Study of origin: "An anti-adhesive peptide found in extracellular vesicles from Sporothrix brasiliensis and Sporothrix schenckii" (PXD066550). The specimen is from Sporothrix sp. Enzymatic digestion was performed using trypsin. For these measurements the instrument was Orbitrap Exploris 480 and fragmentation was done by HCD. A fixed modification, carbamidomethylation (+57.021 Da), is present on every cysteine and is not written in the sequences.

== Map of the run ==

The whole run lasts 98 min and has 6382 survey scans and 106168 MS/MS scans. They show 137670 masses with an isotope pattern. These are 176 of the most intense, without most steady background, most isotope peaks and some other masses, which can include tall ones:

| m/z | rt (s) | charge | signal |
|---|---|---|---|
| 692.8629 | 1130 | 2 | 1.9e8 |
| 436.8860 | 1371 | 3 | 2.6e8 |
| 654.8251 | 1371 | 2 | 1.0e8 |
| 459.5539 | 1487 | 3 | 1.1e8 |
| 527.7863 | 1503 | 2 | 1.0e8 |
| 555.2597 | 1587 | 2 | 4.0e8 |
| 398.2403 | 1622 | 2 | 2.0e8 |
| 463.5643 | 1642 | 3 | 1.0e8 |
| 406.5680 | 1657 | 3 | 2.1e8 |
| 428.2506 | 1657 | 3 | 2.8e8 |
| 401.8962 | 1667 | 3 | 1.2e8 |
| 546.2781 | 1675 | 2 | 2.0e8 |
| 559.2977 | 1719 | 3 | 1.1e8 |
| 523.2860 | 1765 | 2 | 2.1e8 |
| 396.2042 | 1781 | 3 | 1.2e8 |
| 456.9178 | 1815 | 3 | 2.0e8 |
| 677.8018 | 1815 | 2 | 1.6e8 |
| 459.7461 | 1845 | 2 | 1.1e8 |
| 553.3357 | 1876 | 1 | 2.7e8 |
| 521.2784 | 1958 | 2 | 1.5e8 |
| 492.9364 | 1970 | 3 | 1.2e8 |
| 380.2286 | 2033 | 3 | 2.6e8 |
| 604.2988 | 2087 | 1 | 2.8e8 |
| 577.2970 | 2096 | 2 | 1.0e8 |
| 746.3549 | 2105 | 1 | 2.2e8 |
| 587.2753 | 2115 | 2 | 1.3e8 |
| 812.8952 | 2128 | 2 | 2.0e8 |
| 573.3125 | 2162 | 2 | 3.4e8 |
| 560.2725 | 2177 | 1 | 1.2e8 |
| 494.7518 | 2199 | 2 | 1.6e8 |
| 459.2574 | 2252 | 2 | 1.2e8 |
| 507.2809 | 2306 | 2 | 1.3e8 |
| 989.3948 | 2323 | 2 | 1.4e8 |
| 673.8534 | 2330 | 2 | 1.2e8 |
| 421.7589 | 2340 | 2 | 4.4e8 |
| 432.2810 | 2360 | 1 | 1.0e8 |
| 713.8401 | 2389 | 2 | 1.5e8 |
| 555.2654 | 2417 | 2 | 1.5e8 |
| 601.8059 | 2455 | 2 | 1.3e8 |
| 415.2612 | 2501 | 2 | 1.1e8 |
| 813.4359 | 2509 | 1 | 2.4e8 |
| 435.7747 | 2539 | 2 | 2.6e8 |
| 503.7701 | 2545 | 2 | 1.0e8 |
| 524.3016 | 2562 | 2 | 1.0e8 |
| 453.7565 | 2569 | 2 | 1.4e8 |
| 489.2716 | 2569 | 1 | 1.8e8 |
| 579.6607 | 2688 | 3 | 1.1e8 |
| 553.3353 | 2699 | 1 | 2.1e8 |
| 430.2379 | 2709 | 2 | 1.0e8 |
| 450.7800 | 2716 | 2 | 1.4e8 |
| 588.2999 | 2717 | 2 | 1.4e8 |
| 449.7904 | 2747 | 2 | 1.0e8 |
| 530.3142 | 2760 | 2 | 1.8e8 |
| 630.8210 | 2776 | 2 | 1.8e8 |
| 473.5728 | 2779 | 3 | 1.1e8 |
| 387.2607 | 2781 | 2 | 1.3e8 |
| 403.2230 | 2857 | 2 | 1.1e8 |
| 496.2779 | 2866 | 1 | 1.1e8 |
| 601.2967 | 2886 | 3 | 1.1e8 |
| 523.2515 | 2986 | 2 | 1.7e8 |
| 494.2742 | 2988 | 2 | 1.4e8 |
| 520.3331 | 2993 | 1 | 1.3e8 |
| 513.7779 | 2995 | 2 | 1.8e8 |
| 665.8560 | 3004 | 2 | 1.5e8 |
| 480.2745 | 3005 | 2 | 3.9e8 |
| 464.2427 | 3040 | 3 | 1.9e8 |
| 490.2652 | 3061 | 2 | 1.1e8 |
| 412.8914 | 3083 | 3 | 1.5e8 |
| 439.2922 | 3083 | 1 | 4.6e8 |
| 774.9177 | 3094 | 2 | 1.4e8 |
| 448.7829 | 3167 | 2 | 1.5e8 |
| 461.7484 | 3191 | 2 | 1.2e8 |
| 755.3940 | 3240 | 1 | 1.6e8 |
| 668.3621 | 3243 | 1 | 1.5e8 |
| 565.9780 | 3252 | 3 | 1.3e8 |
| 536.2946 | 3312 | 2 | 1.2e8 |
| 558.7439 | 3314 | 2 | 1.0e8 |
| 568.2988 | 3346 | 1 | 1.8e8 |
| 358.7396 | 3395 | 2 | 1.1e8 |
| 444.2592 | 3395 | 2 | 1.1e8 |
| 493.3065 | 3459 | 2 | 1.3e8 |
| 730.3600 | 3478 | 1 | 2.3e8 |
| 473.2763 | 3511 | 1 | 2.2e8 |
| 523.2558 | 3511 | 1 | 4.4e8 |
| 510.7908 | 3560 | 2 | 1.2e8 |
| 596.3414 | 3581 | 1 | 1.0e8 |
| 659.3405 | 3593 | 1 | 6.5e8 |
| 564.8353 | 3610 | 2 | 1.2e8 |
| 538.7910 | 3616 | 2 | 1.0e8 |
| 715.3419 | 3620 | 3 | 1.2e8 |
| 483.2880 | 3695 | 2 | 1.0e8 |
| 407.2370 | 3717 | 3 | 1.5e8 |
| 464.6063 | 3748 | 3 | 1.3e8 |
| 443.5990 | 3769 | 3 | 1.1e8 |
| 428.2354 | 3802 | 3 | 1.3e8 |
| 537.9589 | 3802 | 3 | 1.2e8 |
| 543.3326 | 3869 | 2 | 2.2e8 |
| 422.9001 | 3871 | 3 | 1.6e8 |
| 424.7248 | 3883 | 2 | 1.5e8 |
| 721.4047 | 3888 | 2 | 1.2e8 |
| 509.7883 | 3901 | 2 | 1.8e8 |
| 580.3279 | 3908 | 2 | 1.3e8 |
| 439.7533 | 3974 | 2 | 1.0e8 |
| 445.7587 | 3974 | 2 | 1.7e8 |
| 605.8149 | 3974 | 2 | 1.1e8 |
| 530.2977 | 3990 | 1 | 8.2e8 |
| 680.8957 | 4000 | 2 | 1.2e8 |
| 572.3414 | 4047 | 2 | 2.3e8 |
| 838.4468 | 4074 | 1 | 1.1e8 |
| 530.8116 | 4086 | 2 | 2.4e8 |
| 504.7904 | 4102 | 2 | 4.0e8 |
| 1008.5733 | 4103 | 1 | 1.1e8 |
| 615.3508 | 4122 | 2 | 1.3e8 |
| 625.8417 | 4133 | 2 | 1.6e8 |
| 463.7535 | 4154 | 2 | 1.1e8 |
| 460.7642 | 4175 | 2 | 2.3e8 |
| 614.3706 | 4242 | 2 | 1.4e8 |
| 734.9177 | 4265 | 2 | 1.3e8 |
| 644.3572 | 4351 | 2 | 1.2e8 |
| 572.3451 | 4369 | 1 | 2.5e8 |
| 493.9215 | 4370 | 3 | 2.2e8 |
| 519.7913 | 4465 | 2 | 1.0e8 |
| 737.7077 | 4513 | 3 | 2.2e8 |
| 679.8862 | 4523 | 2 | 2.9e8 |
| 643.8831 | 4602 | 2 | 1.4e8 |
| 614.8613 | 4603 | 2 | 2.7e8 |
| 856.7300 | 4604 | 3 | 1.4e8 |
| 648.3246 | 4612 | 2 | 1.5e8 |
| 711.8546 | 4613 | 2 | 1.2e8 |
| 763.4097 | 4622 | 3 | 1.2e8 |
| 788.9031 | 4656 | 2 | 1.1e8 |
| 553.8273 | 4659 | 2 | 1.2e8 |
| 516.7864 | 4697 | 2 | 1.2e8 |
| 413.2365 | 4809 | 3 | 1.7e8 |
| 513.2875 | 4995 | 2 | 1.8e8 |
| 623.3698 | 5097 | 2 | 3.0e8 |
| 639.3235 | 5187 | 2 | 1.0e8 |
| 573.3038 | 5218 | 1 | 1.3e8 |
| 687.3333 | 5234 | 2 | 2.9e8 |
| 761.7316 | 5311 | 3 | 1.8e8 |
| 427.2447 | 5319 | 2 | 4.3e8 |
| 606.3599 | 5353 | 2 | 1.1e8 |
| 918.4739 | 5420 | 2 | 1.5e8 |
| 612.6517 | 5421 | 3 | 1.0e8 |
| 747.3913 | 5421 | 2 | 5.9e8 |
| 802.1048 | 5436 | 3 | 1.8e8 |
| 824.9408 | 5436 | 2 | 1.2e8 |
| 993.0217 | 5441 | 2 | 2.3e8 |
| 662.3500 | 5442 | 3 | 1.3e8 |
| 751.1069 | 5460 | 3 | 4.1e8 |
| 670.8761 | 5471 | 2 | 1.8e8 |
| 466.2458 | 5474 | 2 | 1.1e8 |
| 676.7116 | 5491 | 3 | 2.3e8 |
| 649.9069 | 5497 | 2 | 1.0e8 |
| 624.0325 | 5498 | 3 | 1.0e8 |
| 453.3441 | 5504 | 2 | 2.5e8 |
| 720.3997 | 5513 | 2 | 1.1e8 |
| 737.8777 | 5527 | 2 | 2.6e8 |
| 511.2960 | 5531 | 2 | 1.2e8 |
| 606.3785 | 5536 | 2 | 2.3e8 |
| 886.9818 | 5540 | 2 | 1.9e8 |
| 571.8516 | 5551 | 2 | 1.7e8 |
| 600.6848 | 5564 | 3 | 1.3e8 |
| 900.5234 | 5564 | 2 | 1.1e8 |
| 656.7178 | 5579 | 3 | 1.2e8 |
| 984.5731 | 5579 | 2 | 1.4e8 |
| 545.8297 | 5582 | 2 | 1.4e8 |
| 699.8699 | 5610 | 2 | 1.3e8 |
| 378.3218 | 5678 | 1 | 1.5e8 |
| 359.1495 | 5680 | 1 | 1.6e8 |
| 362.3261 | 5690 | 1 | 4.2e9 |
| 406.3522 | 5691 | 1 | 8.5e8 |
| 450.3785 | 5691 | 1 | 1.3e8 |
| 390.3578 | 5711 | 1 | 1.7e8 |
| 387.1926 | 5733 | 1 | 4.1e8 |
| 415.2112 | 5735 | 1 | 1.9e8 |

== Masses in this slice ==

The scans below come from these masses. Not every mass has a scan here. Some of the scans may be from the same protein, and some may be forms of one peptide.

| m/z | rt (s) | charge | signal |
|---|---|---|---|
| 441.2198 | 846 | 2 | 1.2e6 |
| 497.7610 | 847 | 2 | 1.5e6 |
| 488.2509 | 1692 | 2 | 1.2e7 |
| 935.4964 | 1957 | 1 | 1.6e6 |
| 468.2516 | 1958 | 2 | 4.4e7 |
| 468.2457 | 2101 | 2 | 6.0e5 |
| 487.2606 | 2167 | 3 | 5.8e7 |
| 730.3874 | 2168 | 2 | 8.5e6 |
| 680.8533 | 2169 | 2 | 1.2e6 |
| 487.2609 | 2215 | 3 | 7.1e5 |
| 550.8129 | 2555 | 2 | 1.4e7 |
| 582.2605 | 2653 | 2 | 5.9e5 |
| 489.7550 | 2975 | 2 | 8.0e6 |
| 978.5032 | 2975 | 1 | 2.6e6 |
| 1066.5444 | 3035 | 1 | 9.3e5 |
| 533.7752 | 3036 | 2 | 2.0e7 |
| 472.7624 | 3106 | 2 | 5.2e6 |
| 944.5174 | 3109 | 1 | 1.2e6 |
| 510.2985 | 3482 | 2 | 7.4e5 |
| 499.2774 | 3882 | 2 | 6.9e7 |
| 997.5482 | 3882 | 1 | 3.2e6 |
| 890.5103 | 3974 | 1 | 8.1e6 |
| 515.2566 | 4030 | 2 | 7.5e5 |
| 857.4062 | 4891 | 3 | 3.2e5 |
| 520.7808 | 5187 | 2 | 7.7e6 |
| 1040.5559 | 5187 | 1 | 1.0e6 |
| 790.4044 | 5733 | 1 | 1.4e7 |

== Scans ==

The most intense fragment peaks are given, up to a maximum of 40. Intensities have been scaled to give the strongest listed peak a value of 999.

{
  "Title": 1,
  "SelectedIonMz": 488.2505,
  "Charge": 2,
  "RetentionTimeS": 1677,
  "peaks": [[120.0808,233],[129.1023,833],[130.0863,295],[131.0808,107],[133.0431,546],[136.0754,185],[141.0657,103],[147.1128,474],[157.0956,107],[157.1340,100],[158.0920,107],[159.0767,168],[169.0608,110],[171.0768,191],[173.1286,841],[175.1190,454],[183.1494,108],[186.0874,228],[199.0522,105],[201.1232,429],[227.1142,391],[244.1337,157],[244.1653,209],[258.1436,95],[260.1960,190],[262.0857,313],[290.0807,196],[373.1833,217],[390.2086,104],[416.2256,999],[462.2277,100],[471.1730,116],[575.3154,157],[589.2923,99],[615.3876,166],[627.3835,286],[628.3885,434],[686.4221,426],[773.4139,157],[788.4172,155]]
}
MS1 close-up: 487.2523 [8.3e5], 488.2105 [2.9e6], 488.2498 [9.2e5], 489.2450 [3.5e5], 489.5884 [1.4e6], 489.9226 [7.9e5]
ID: CEAGQGLIK
Chance of being right: 99%
Runners-up: -
Identified fragments: 129.1023 y1-H2O; 130.0863 y1-NH3; 133.0431 a1; 147.1128 y1; 260.1960 y2; 262.0857 a2; 290.0807 b2; 615.3876 y6; 686.4221 y7

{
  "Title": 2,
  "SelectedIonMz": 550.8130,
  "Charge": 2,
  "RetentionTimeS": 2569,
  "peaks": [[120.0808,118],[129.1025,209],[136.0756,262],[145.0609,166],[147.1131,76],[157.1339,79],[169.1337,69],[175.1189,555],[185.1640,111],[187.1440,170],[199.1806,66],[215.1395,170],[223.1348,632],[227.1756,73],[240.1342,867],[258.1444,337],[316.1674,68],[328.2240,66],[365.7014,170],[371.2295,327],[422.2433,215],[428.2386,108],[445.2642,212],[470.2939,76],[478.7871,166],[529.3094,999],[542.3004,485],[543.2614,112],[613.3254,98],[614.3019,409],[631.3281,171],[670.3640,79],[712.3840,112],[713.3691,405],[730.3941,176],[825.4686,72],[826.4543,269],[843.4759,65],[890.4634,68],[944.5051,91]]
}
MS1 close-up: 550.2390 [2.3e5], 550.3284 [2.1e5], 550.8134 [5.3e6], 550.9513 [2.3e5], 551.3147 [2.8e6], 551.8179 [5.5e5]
ID: (+43.01)-TLLVADNRR
Chance of being right: 90%
Runners-up: -
Identified fragments: 145.0609 b1; 175.1189 y1; 199.1806 int(LL-CO); 227.1756 int(LL); 240.1342 b2-H2O; 258.1444 b2; 316.1674 y5++; 365.7014 y6++; 371.2295 b3; 422.2433 y7++; 428.2386 y3-NH3; 445.2642 y3; 470.2939 b4; 478.7871 y8++; 542.3004 prec-NH3++; 543.2614 y4-NH3; 614.3019 y5-NH3; 631.3281 y5; 712.3840 y6-H2O; 713.3691 y6-NH3; 730.3941 y6; 825.4686 y7-H2O; 826.4543 y7-NH3; 843.4759 y7

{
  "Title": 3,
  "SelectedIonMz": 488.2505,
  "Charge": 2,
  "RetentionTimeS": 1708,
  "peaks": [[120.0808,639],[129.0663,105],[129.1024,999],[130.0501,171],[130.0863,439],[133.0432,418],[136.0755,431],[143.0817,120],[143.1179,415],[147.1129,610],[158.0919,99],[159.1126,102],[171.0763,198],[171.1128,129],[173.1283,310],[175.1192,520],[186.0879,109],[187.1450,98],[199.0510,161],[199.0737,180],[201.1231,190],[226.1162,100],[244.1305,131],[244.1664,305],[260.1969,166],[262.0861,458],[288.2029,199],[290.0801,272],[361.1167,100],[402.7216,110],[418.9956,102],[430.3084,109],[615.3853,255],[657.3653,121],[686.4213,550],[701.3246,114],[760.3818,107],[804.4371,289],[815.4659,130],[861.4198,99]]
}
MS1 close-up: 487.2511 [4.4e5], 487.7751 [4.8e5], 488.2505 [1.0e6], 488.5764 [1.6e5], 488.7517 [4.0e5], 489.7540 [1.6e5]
Same precursor as scan 1. Shared peaks include that scan's b2, y1, y2, y6 and y7.
ID: CEAGQGLIK
Chance of being right: 99%
Runners-up: -
Identified fragments: 129.1024 y1-H2O; 130.0863 y1-NH3; 133.0432 a1; 147.1129 y1; 260.1969 y2; 262.0861 a2; 290.0801 b2; 361.1167 b3; 430.3084 y4; 615.3853 y6; 686.4213 y7; 815.4659 y8

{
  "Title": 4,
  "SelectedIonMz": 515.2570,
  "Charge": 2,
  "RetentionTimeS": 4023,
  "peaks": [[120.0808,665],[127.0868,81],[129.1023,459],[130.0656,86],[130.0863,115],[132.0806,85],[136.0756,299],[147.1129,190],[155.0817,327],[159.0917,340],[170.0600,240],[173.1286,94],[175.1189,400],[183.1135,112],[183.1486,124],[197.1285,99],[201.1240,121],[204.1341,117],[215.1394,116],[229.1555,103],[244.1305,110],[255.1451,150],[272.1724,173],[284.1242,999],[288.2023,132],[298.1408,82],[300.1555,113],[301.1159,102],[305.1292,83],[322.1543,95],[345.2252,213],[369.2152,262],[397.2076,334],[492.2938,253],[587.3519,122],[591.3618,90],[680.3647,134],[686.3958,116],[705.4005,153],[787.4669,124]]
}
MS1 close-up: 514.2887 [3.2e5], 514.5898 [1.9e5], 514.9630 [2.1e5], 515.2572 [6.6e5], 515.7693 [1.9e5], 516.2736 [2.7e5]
ID: WYFETVGK
Chance of being right: 90%
Runners-up: -
Identified fragments: 120.0808 imm(F); 129.1023 y1-H2O; 130.0863 y1-NH3; 136.0756 imm(Y); 147.1129 y1; 159.0917 imm(W); 204.1341 y2; 322.1543 a2; 680.3647 y6

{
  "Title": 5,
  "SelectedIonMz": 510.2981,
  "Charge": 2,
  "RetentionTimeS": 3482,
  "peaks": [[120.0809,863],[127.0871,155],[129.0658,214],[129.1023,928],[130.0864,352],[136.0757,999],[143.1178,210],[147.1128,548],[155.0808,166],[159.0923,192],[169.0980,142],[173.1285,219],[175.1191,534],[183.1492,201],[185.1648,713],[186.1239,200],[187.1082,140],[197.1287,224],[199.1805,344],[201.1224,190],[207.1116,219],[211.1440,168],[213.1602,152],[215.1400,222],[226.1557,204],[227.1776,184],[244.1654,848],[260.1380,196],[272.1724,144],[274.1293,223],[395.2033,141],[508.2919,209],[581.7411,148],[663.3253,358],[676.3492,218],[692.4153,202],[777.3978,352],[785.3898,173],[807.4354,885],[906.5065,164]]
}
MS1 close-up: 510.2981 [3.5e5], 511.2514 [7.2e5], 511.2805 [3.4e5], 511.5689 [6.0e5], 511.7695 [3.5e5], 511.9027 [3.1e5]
ID: LVDAIIYGR
Chance of being right: 99%
Runners-up: -
Identified fragments: 136.0757 imm(Y); 175.1191 y1; 185.1648 a2; 213.1602 b2; 395.2033 y3; 508.2919 y4; 692.4153 y6; 807.4354 y7; 906.5065 y8

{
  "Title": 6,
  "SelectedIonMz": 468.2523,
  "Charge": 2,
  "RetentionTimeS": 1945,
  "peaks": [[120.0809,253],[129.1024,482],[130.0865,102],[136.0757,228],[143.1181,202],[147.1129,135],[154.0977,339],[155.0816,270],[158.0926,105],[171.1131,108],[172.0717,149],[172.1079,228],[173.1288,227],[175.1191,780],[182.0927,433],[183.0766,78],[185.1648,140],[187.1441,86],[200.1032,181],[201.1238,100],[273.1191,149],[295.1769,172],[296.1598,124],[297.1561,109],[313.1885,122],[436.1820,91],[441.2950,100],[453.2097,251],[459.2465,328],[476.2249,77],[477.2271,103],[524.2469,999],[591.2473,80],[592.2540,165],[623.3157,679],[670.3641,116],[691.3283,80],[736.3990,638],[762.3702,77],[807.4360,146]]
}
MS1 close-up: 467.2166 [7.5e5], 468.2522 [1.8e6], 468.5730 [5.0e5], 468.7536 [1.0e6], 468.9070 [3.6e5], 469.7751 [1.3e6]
ID: QALVAYDR
Chance of being right: 99%
Runners-up: -
Identified fragments: 136.0757 imm(Y); 143.1181 int(VA-CO); 158.0926 y1-NH3; 171.1131 int(VA); 172.1079 a2; 175.1191 y1; 182.0927 b2-H2O; 183.0766 b2-NH3; 200.1032 b2; 273.1191 y2-NH3; 295.1769 b3-H2O; 296.1598 b3-NH3; 313.1885 b3; 436.1820 y3-NH3; 453.2097 y3; 459.2465 prec-H2O++; 524.2469 y4; 623.3157 y5; 736.3990 y6; 807.4360 y7

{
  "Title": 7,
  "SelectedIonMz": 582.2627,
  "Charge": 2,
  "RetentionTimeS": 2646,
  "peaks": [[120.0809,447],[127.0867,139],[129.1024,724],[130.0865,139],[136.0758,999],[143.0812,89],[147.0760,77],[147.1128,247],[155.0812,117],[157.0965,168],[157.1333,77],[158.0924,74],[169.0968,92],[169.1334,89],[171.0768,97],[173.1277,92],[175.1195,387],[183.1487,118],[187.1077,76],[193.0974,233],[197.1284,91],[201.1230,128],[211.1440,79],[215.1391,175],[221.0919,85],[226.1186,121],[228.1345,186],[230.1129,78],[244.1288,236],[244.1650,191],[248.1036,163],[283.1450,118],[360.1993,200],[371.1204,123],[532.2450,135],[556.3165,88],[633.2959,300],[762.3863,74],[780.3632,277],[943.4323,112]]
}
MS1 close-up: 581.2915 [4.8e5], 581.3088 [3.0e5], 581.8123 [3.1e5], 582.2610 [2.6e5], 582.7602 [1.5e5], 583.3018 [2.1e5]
ID: GYYFTGDGAGR
Chance of being right: 90%
Runners-up: -
Identified fragments: 120.0809 imm(F); 136.0758 imm(Y); 158.0924 y1-NH3; 175.1195 y1; 193.0974 a2; 221.0919 b2; 360.1993 y4; 532.2450 y6; 633.2959 y7; 780.3632 y8; 943.4323 y9

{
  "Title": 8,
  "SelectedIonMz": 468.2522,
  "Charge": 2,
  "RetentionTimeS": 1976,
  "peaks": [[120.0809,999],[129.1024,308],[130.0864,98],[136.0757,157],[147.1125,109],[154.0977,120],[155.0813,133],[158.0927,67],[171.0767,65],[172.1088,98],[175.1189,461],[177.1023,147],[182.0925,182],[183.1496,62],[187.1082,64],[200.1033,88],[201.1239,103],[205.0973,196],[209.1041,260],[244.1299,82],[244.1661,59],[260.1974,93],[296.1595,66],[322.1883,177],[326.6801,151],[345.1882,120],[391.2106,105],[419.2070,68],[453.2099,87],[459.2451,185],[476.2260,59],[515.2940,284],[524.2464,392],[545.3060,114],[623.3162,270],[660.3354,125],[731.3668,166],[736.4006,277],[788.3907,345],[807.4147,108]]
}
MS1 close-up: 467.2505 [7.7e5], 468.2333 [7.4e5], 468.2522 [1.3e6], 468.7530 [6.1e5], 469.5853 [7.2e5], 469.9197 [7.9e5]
Same precursor as scan 6. Shared peaks include that scan's b2, y1, y3, y4, y5 and y6.
ID: QALVAYDR
Chance of being right: 99%
Runners-up: -
Identified fragments: 136.0757 imm(Y); 158.0927 y1-NH3; 172.1088 a2; 175.1189 y1; 182.0925 b2-H2O; 200.1033 b2; 296.1595 b3-NH3; 453.2099 y3; 459.2451 prec-H2O++; 524.2464 y4; 623.3162 y5; 736.4006 y6

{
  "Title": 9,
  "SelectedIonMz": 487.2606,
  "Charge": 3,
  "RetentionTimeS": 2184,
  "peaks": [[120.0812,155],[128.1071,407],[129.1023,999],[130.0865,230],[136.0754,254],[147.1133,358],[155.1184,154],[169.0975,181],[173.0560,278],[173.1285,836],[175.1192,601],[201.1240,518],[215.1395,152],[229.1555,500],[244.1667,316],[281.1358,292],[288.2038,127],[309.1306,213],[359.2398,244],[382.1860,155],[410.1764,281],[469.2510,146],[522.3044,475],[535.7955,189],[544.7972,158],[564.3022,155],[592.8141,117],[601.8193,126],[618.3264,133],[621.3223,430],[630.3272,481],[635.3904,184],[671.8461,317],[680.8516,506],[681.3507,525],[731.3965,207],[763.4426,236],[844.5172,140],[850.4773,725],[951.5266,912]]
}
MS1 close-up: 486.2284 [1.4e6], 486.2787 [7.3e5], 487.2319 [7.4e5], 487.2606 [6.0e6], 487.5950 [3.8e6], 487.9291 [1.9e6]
ID: VTGGGHTSQIYAIR
Chance of being right: 99%
Runners-up: -
Identified fragments: 136.0754 imm(Y); 173.1285 a2; 175.1192 y1; 201.1240 b2; 288.2038 y2; 309.1306 int(GGGH); 359.2398 y3; 522.3044 y4; 535.7955 y9-H2O++; 544.7972 y9++; 564.3022 y10-H2O++; 592.8141 y11-H2O++; 601.8193 y11++; 621.3223 y12-H2O++; 630.3272 y12++; 635.3904 y5; 671.8461 y13-H2O++; 680.8516 y13++; 681.3507 y13++ M+1; 763.4426 y6; 850.4773 y7; 951.5266 y8

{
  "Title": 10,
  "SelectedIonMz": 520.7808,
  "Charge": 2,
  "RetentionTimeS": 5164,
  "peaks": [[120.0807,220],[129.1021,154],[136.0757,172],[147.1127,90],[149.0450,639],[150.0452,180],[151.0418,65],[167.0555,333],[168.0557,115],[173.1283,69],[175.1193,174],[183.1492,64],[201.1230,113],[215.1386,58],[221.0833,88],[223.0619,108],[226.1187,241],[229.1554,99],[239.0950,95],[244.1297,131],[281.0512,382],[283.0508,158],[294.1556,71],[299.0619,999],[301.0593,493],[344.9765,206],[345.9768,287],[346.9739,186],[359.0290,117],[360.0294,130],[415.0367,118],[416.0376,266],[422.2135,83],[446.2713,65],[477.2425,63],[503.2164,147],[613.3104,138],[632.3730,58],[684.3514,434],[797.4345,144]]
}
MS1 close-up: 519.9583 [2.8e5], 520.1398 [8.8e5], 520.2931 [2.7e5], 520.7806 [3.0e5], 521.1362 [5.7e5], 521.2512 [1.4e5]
ID: (+43.01)-SLIAFYQR
Chance of being right: 85%
Runners-up: -
Identified fragments: 120.0807 imm(F); 136.0757 imm(Y); 175.1193 y1; 226.1187 b2-H2O; 244.1297 b2; 613.3104 y4; 684.3514 y5; 797.4345 y6

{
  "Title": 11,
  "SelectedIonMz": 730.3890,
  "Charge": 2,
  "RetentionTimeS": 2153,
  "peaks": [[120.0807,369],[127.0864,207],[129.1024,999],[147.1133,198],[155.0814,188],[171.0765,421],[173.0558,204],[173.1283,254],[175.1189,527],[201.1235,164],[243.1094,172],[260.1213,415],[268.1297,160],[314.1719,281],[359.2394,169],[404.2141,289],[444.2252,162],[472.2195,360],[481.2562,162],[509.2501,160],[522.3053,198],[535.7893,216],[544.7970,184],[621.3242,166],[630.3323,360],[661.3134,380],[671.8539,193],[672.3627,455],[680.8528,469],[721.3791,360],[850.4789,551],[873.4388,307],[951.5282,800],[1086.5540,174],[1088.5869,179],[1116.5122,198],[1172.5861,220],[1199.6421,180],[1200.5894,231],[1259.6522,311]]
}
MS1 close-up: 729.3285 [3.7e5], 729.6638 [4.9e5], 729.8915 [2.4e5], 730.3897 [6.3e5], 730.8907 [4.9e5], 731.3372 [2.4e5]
Same neutral mass as scan 9, in a different charge state. Recurring here: that scan's y1, y3, y4, y7, y8, y9++, y12++ and y13++.
ID: VTGGGHTSQIYAIR
Chance of being right: 99%
Runners-up: -
Identified fragments: 173.1283 a2; 175.1189 y1; 201.1235 b2; 359.2394 y3; 481.2562 a6; 509.2501 b6; 522.3053 y4; 535.7893 y9-H2O++; 544.7970 y9++; 621.3242 y12-H2O++; 630.3323 y12++; 671.8539 y13-H2O++; 680.8528 y13++; 721.3791 prec-H2O++; 850.4789 y7; 951.5282 y8; 1088.5869 y9; 1259.6522 y12

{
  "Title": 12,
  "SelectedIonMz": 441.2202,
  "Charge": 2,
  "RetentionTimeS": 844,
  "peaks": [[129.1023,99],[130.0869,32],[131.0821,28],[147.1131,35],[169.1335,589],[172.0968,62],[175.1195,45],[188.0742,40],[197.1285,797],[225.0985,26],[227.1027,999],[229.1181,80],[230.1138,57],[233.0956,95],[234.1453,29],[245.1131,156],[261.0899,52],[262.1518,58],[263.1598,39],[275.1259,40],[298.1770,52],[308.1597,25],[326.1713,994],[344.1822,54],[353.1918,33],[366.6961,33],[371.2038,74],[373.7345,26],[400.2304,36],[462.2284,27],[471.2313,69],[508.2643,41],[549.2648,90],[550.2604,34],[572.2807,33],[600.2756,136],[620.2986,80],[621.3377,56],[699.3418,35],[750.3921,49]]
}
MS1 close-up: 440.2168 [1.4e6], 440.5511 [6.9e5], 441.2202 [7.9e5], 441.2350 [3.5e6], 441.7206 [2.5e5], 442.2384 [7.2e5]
ID: MELHHSK
Chance of being right: 90%
Runners-up: -
Identified fragments: 129.1023 y1-H2O; 130.0869 y1-NH3; 147.1131 y1; 233.0956 a2; 234.1453 y2; 261.0899 b2; 353.1918 y3-H2O; 366.6961 y6-H2O++; 371.2038 y3; 508.2643 y4; 750.3921 y6

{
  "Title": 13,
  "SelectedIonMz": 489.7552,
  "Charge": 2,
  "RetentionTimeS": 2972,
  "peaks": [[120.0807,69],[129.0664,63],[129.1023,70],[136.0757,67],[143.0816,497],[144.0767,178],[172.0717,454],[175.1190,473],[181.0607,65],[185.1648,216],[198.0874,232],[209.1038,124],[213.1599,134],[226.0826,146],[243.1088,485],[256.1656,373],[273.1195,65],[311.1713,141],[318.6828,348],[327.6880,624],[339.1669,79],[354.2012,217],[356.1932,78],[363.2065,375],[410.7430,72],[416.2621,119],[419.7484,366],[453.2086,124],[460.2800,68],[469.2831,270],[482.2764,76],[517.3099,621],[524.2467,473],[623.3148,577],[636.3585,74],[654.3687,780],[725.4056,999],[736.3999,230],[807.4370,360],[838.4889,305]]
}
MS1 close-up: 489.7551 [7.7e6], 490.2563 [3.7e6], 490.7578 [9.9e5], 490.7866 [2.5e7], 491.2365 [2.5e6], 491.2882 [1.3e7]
Compared with scan 6, the neutral mass is about 43.01 Da heavier. The peaks in common include scan 6's y1, y3, y4, y5, y6 and y7. Shifted by that mass: that scan's b2 to 243.1088, b3 to 356.1932.
ID: (+43.01)-QALVAYDR
Chance of being right: 85%
Runners-up: -
Identified fragments: 136.0757 imm(Y); 144.0767 a1; 172.0717 b1; 175.1190 y1; 226.0826 b2-NH3; 243.1088 b2; 273.1195 y2-NH3; 339.1669 b3-NH3; 356.1932 b3; 453.2086 y3; 524.2467 y4; 623.3148 y5; 736.3999 y6; 807.4370 y7

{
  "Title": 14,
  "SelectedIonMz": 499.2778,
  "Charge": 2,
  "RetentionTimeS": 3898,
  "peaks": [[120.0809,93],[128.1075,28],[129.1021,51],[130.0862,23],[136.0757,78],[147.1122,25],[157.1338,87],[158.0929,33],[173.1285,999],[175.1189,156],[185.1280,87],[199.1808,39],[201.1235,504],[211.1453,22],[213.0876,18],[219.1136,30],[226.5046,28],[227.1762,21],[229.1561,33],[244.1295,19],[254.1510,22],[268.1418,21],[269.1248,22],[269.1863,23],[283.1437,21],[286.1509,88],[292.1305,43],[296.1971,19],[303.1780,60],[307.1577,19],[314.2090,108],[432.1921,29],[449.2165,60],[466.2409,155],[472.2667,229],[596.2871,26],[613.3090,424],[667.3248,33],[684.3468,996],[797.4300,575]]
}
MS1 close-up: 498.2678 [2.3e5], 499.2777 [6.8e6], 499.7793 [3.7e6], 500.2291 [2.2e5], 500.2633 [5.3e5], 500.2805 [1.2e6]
Against scan 10, this peptide measures about 43.01 Da lighter. Shared peaks include that scan's y1, y4, y5 and y6. Shifted by that mass: that scan's b2 to 201.1235.
ID: SLIAFYQR
Chance of being right: 95%
Runners-up: -
Identified fragments: 120.0809 imm(F); 136.0757 imm(Y); 157.1338 int(IA-CO); 158.0929 y1-NH3; 173.1285 a2; 175.1189 y1; 185.1280 int(IA); 199.1808 int(LI-CO); 201.1235 b2; 219.1136 int(AF); 227.1762 int(LI); 286.1509 y2-NH3; 292.1305 int(YQ); 296.1971 b3-H2O; 303.1780 y2; 307.1577 y4++; 314.2090 b3; 449.2165 y3-NH3; 466.2409 y3; 596.2871 y4-NH3; 613.3090 y4; 667.3248 y5-NH3; 684.3468 y5; 797.4300 y6

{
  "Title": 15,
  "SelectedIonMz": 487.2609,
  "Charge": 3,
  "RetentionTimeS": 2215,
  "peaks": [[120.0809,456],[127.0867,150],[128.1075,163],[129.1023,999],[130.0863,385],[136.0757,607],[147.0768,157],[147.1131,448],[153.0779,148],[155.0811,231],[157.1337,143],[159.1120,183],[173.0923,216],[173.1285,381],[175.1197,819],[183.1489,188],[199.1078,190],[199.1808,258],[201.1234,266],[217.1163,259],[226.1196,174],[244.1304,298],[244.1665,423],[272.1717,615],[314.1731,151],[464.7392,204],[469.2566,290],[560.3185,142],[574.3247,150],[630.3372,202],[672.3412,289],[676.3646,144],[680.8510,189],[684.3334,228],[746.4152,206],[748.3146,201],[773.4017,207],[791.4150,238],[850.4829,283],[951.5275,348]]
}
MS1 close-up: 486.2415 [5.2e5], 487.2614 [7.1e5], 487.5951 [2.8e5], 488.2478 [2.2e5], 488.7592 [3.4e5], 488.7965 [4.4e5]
The same precursor as scan 9. The peaks in common include that scan's b2, y1, y7, y8, y12++ and y13++.
ID: VTGGGHTSQIYAIR
Chance of being right: 90%
Runners-up: -
Identified fragments: 136.0757 imm(Y); 173.1285 a2; 175.1197 y1; 201.1234 b2; 630.3372 y12++; 672.3412 y13-NH3++; 680.8510 y13++; 746.4152 y6-NH3; 850.4829 y7; 951.5275 y8

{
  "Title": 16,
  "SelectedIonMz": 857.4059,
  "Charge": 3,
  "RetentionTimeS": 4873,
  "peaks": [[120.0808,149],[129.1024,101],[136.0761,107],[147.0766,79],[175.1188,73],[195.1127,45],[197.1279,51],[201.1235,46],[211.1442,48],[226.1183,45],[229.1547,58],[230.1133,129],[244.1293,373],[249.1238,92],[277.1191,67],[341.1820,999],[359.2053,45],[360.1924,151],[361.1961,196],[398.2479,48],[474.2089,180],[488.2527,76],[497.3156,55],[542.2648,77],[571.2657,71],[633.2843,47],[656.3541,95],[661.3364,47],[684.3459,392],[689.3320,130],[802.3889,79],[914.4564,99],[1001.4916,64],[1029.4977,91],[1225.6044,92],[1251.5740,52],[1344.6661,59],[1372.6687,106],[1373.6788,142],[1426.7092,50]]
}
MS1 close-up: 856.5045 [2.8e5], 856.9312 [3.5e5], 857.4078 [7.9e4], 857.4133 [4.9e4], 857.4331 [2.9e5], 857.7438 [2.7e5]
ID: EFLAASTAYHDISYSPAIAEEER
Chance of being right: 90%
Runners-up: -
Identified fragments: 120.0808 imm(F); 136.0761 imm(Y); 175.1188 y1; 249.1238 a2; 277.1191 b2; 633.2843 y5; 914.4564 y8; 1001.4916 y9; 1251.5740 y11

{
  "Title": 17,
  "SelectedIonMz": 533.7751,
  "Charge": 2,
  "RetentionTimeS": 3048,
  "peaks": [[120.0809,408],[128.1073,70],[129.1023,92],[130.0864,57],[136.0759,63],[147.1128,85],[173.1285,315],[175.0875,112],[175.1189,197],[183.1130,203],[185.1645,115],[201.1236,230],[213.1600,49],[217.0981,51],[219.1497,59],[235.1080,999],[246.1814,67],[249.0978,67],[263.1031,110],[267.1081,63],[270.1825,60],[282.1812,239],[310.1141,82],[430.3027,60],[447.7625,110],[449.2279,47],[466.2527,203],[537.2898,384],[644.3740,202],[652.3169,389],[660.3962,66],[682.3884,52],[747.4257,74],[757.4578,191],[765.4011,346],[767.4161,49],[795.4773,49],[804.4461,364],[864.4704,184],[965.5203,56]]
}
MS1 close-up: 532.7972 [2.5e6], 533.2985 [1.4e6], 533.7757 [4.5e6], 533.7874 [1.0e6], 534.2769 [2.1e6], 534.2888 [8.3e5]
ID: DFGSTEALVK
Chance of being right: 99%
Runners-up: -
Identified fragments: 120.0809 imm(F); 129.1023 y1-H2O; 130.0864 y1-NH3; 147.1128 y1; 235.1080 a2; 246.1814 y2; 263.1031 b2; 430.3027 y4; 660.3962 y6; 747.4257 y7; 804.4461 y8

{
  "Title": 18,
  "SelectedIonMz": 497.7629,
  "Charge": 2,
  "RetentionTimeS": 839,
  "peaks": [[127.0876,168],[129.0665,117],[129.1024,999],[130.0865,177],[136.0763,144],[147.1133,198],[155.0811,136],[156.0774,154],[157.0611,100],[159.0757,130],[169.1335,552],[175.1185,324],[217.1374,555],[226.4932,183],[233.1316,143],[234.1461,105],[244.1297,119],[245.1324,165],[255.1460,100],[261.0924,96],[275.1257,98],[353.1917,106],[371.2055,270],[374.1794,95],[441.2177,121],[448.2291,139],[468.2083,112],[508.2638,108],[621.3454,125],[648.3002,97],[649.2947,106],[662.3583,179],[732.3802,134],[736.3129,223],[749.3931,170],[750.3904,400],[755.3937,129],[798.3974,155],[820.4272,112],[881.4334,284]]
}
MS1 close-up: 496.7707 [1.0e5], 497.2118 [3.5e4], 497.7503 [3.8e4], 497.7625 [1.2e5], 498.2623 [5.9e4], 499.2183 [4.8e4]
Against scan 12, this peptide measures about 113.09 Da heavier. The two peak together, so the shorter may have broken off the longer in the ion source. Shared peaks include scan 12's y1, y2, y3, y4 and y6. Moved by the same mass: scan 12's b2 to 374.1794 (b3 here).
ID: IMELHHSK
Chance of being right: 99%
Runners-up: -
Identified fragments: 129.1024 y1-H2O; 130.0865 y1-NH3; 147.1133 y1; 217.1374 a2; 234.1461 y2; 245.1324 b2; 353.1917 y3-H2O; 371.2055 y3; 374.1794 b3; 441.2177 y7++; 508.2638 y4; 621.3454 y5; 732.3802 y6-H2O; 750.3904 y6; 881.4334 y7

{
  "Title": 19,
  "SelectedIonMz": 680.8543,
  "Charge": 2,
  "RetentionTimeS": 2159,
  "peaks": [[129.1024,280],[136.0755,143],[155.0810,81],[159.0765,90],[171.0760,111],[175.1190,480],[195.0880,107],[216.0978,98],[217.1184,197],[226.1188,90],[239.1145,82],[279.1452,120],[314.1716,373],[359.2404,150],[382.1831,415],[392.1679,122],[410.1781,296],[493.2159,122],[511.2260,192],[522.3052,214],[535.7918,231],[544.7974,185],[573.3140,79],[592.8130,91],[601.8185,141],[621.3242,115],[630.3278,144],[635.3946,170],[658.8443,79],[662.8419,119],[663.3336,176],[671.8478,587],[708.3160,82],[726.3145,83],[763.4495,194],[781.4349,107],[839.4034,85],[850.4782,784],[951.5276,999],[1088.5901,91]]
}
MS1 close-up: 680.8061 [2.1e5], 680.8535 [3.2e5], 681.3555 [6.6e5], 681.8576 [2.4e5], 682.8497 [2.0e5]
Against scan 9, this peptide measures about 99.07 Da lighter. Recurring here: scan 9's y4, y5, y6, y7, y8, y9++, y11++ and y12++.
ID: TGGGHTSQIYAIR
Chance of being right: 99%
Runners-up: -
Identified fragments: 136.0755 imm(Y); 159.0765 b2; 175.1190 y1; 195.0880 int(GH); 216.0978 b3; 239.1145 int(HT); 359.2404 y3; 382.1831 a5; 392.1679 b5-H2O; 410.1781 b5; 493.2159 b6-H2O; 511.2260 b6; 522.3052 y4; 535.7918 y9-H2O++; 544.7974 y9++; 573.3140 y10++; 592.8130 y11-H2O++; 601.8185 y11++; 621.3242 y12-H2O++; 630.3278 y12++; 635.3946 y5; 671.8478 prec-H2O++; 726.3145 b8; 763.4495 y6; 839.4034 b9; 850.4782 y7; 951.5276 y8; 1088.5901 y9

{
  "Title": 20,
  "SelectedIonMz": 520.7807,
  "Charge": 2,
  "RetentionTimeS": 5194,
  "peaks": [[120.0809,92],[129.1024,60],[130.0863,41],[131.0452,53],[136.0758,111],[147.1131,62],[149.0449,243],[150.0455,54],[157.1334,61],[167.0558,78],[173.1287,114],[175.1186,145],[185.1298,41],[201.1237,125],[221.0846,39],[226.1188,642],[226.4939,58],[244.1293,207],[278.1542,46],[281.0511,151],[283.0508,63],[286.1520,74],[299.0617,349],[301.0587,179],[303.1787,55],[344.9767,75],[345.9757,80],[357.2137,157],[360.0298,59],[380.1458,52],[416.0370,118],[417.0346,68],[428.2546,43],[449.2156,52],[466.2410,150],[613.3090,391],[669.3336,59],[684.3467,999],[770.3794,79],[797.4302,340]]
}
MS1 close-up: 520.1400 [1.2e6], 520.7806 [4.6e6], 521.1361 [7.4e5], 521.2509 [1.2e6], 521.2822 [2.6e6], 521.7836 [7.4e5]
Same precursor as scan 10. The peaks in common include that scan's b2, y1, y4, y5 and y6.
ID: (+43.01)-SLIAFYQR
Chance of being right: 90%
Runners-up: -
Identified fragments: 120.0809 imm(F); 131.0452 b1; 136.0758 imm(Y); 157.1334 int(IA-CO); 175.1186 y1; 185.1298 int(IA); 226.1188 b2-H2O; 244.1293 b2; 286.1520 y2-NH3; 303.1787 y2; 357.2137 b3; 428.2546 b4; 449.2156 y3-NH3; 466.2410 y3; 613.3090 y4; 684.3467 y5; 797.4302 y6

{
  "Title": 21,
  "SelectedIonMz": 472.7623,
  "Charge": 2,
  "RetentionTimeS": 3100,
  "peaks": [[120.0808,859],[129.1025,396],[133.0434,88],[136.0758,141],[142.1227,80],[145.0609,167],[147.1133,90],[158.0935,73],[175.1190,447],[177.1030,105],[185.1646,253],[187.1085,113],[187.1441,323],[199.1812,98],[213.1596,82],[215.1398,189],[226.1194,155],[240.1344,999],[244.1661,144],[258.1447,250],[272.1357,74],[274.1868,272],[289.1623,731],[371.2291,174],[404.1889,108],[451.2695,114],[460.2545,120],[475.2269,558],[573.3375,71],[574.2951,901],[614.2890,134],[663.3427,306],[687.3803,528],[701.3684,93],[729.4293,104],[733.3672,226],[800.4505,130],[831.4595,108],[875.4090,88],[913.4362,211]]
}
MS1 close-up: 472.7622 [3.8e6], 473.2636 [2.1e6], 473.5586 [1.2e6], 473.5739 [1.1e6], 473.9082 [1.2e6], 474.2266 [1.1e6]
Against scan 2, this peptide measures about 156.10 Da lighter. The peaks in common include that scan's b1, b2, b3 and y1. Shifted by that mass: scan 2's y3 to 289.1623 (y2 here), y5 to 475.2269 (y4 here), y6 to 574.2951 (y5 here), y7 to 687.3803 (y6 here).
ID: (+43.01)-TLLVADNR
Chance of being right: 90%
Runners-up: -
Identified fragments: 145.0609 b1; 158.0935 y1-NH3; 175.1190 y1; 185.1646 int(LV-CO); 213.1596 int(LV); 240.1344 b2-H2O; 258.1447 b2; 272.1357 y2-NH3; 289.1623 y2; 371.2291 b3; 404.1889 y3; 475.2269 y4; 574.2951 y5; 687.3803 y6

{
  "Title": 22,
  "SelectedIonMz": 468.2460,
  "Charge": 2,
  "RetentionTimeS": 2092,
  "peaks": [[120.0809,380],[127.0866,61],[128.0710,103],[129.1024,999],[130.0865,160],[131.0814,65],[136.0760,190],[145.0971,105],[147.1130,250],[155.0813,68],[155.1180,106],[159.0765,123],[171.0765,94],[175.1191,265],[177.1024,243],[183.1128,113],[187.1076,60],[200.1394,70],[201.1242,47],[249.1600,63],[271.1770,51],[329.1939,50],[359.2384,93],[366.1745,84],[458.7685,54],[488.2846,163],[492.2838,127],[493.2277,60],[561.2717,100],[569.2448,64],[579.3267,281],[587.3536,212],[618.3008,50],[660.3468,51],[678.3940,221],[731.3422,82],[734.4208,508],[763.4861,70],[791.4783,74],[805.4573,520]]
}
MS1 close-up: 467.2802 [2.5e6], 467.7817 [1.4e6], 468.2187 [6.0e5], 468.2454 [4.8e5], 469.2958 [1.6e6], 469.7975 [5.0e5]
ID: TGADVPFTK
Chance of being right: 90%
Runners-up: -
Identified fragments: 120.0809 imm(F); 129.1024 y1-H2O; 130.0865 y1-NH3; 131.0814 a2; 147.1130 y1; 159.0765 b2; 492.2838 y4

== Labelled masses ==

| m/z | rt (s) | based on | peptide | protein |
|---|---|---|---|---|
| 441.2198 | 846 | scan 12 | MELHHSK | Superoxide dismutase (A0ABP0DBJ6) |
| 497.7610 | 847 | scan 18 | IMELHHSK | Superoxide dismutase (A0ABP0DBJ6) |
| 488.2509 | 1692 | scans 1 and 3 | CEAGQGLIK | RPS16 |
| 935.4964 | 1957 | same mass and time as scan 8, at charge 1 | QALVAYDR | RPS16 |
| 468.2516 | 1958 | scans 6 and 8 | QALVAYDR | RPS16 |
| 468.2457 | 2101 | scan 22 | TGADVPFTK | a variant or close relative of ACS2 |
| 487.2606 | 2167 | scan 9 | VTGGGHTSQIYAIR | RPS16 |
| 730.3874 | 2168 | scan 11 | VTGGGHTSQIYAIR | RPS16 |
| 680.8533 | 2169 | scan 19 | TGGGHTSQIYAIR | RPS16 |
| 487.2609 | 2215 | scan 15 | VTGGGHTSQIYAIR | RPS16 |
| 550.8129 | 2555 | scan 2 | (+43.01)-TLLVADNRR | RPS16 |
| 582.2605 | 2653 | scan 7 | GYYFTGDGAGR | ACS2 |
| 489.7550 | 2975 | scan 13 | (+43.01)-QALVAYDR | RPS16 |
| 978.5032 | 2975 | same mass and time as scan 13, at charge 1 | (+43.01)-QALVAYDR | RPS16 |
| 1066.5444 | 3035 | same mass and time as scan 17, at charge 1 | DFGSTEALVK | Superoxide dismutase (A0ABP0DBJ6) |
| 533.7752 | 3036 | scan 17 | DFGSTEALVK | Superoxide dismutase (A0ABP0DBJ6) |
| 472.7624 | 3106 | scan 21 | (+43.01)-TLLVADNR | RPS16 |
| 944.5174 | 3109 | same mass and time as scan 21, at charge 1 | (+43.01)-TLLVADNR | RPS16 |
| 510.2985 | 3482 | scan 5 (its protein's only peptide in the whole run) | LVDAIIYGR | SPT10 (rests on one peptide) |
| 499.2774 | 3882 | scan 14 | SLIAFYQR | RPS16 |
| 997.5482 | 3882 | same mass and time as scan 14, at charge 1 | SLIAFYQR | RPS16 |
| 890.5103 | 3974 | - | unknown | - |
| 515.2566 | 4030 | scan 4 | WYFETVGK | ACS2 |
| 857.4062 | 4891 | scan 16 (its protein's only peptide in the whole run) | EFLAASTAYHDISYSPAIAEEER | COP9 signalosome complex subunit 4 (A0ABP0DY42) (rests on one peptide) |
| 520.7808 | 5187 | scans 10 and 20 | (+43.01)-SLIAFYQR | RPS16 |
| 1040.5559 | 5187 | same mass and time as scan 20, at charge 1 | (+43.01)-SLIAFYQR | RPS16 |
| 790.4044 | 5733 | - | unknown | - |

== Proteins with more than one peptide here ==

- Scans 1, 2, 3, 6, 8, 9, 10, 11, 13, 14, 15, 19, 20 and 21: 7 peptides of 40S ribosomal protein S16 (RPS16, A0ABP0BBA5, Sporothrix eucalyptigena). These scans cover residues 22-30, 69-82, 88-95 and 107-123 of its 143 residues.
- Scans 4, 7 and 22: 3 peptides of Acetyl-coenzyme A synthetase (ACS2, A0ABP0BEI8, Sporothrix eucalyptigena) or of its close relatives.
- Scans 12, 17 and 18: 3 peptides of Superoxide dismutase (SOD2_1, A0ABP0DBJ6, Sporothrix epigloea). These scans cover residues 54-61 and 135-144 of its 229 residues.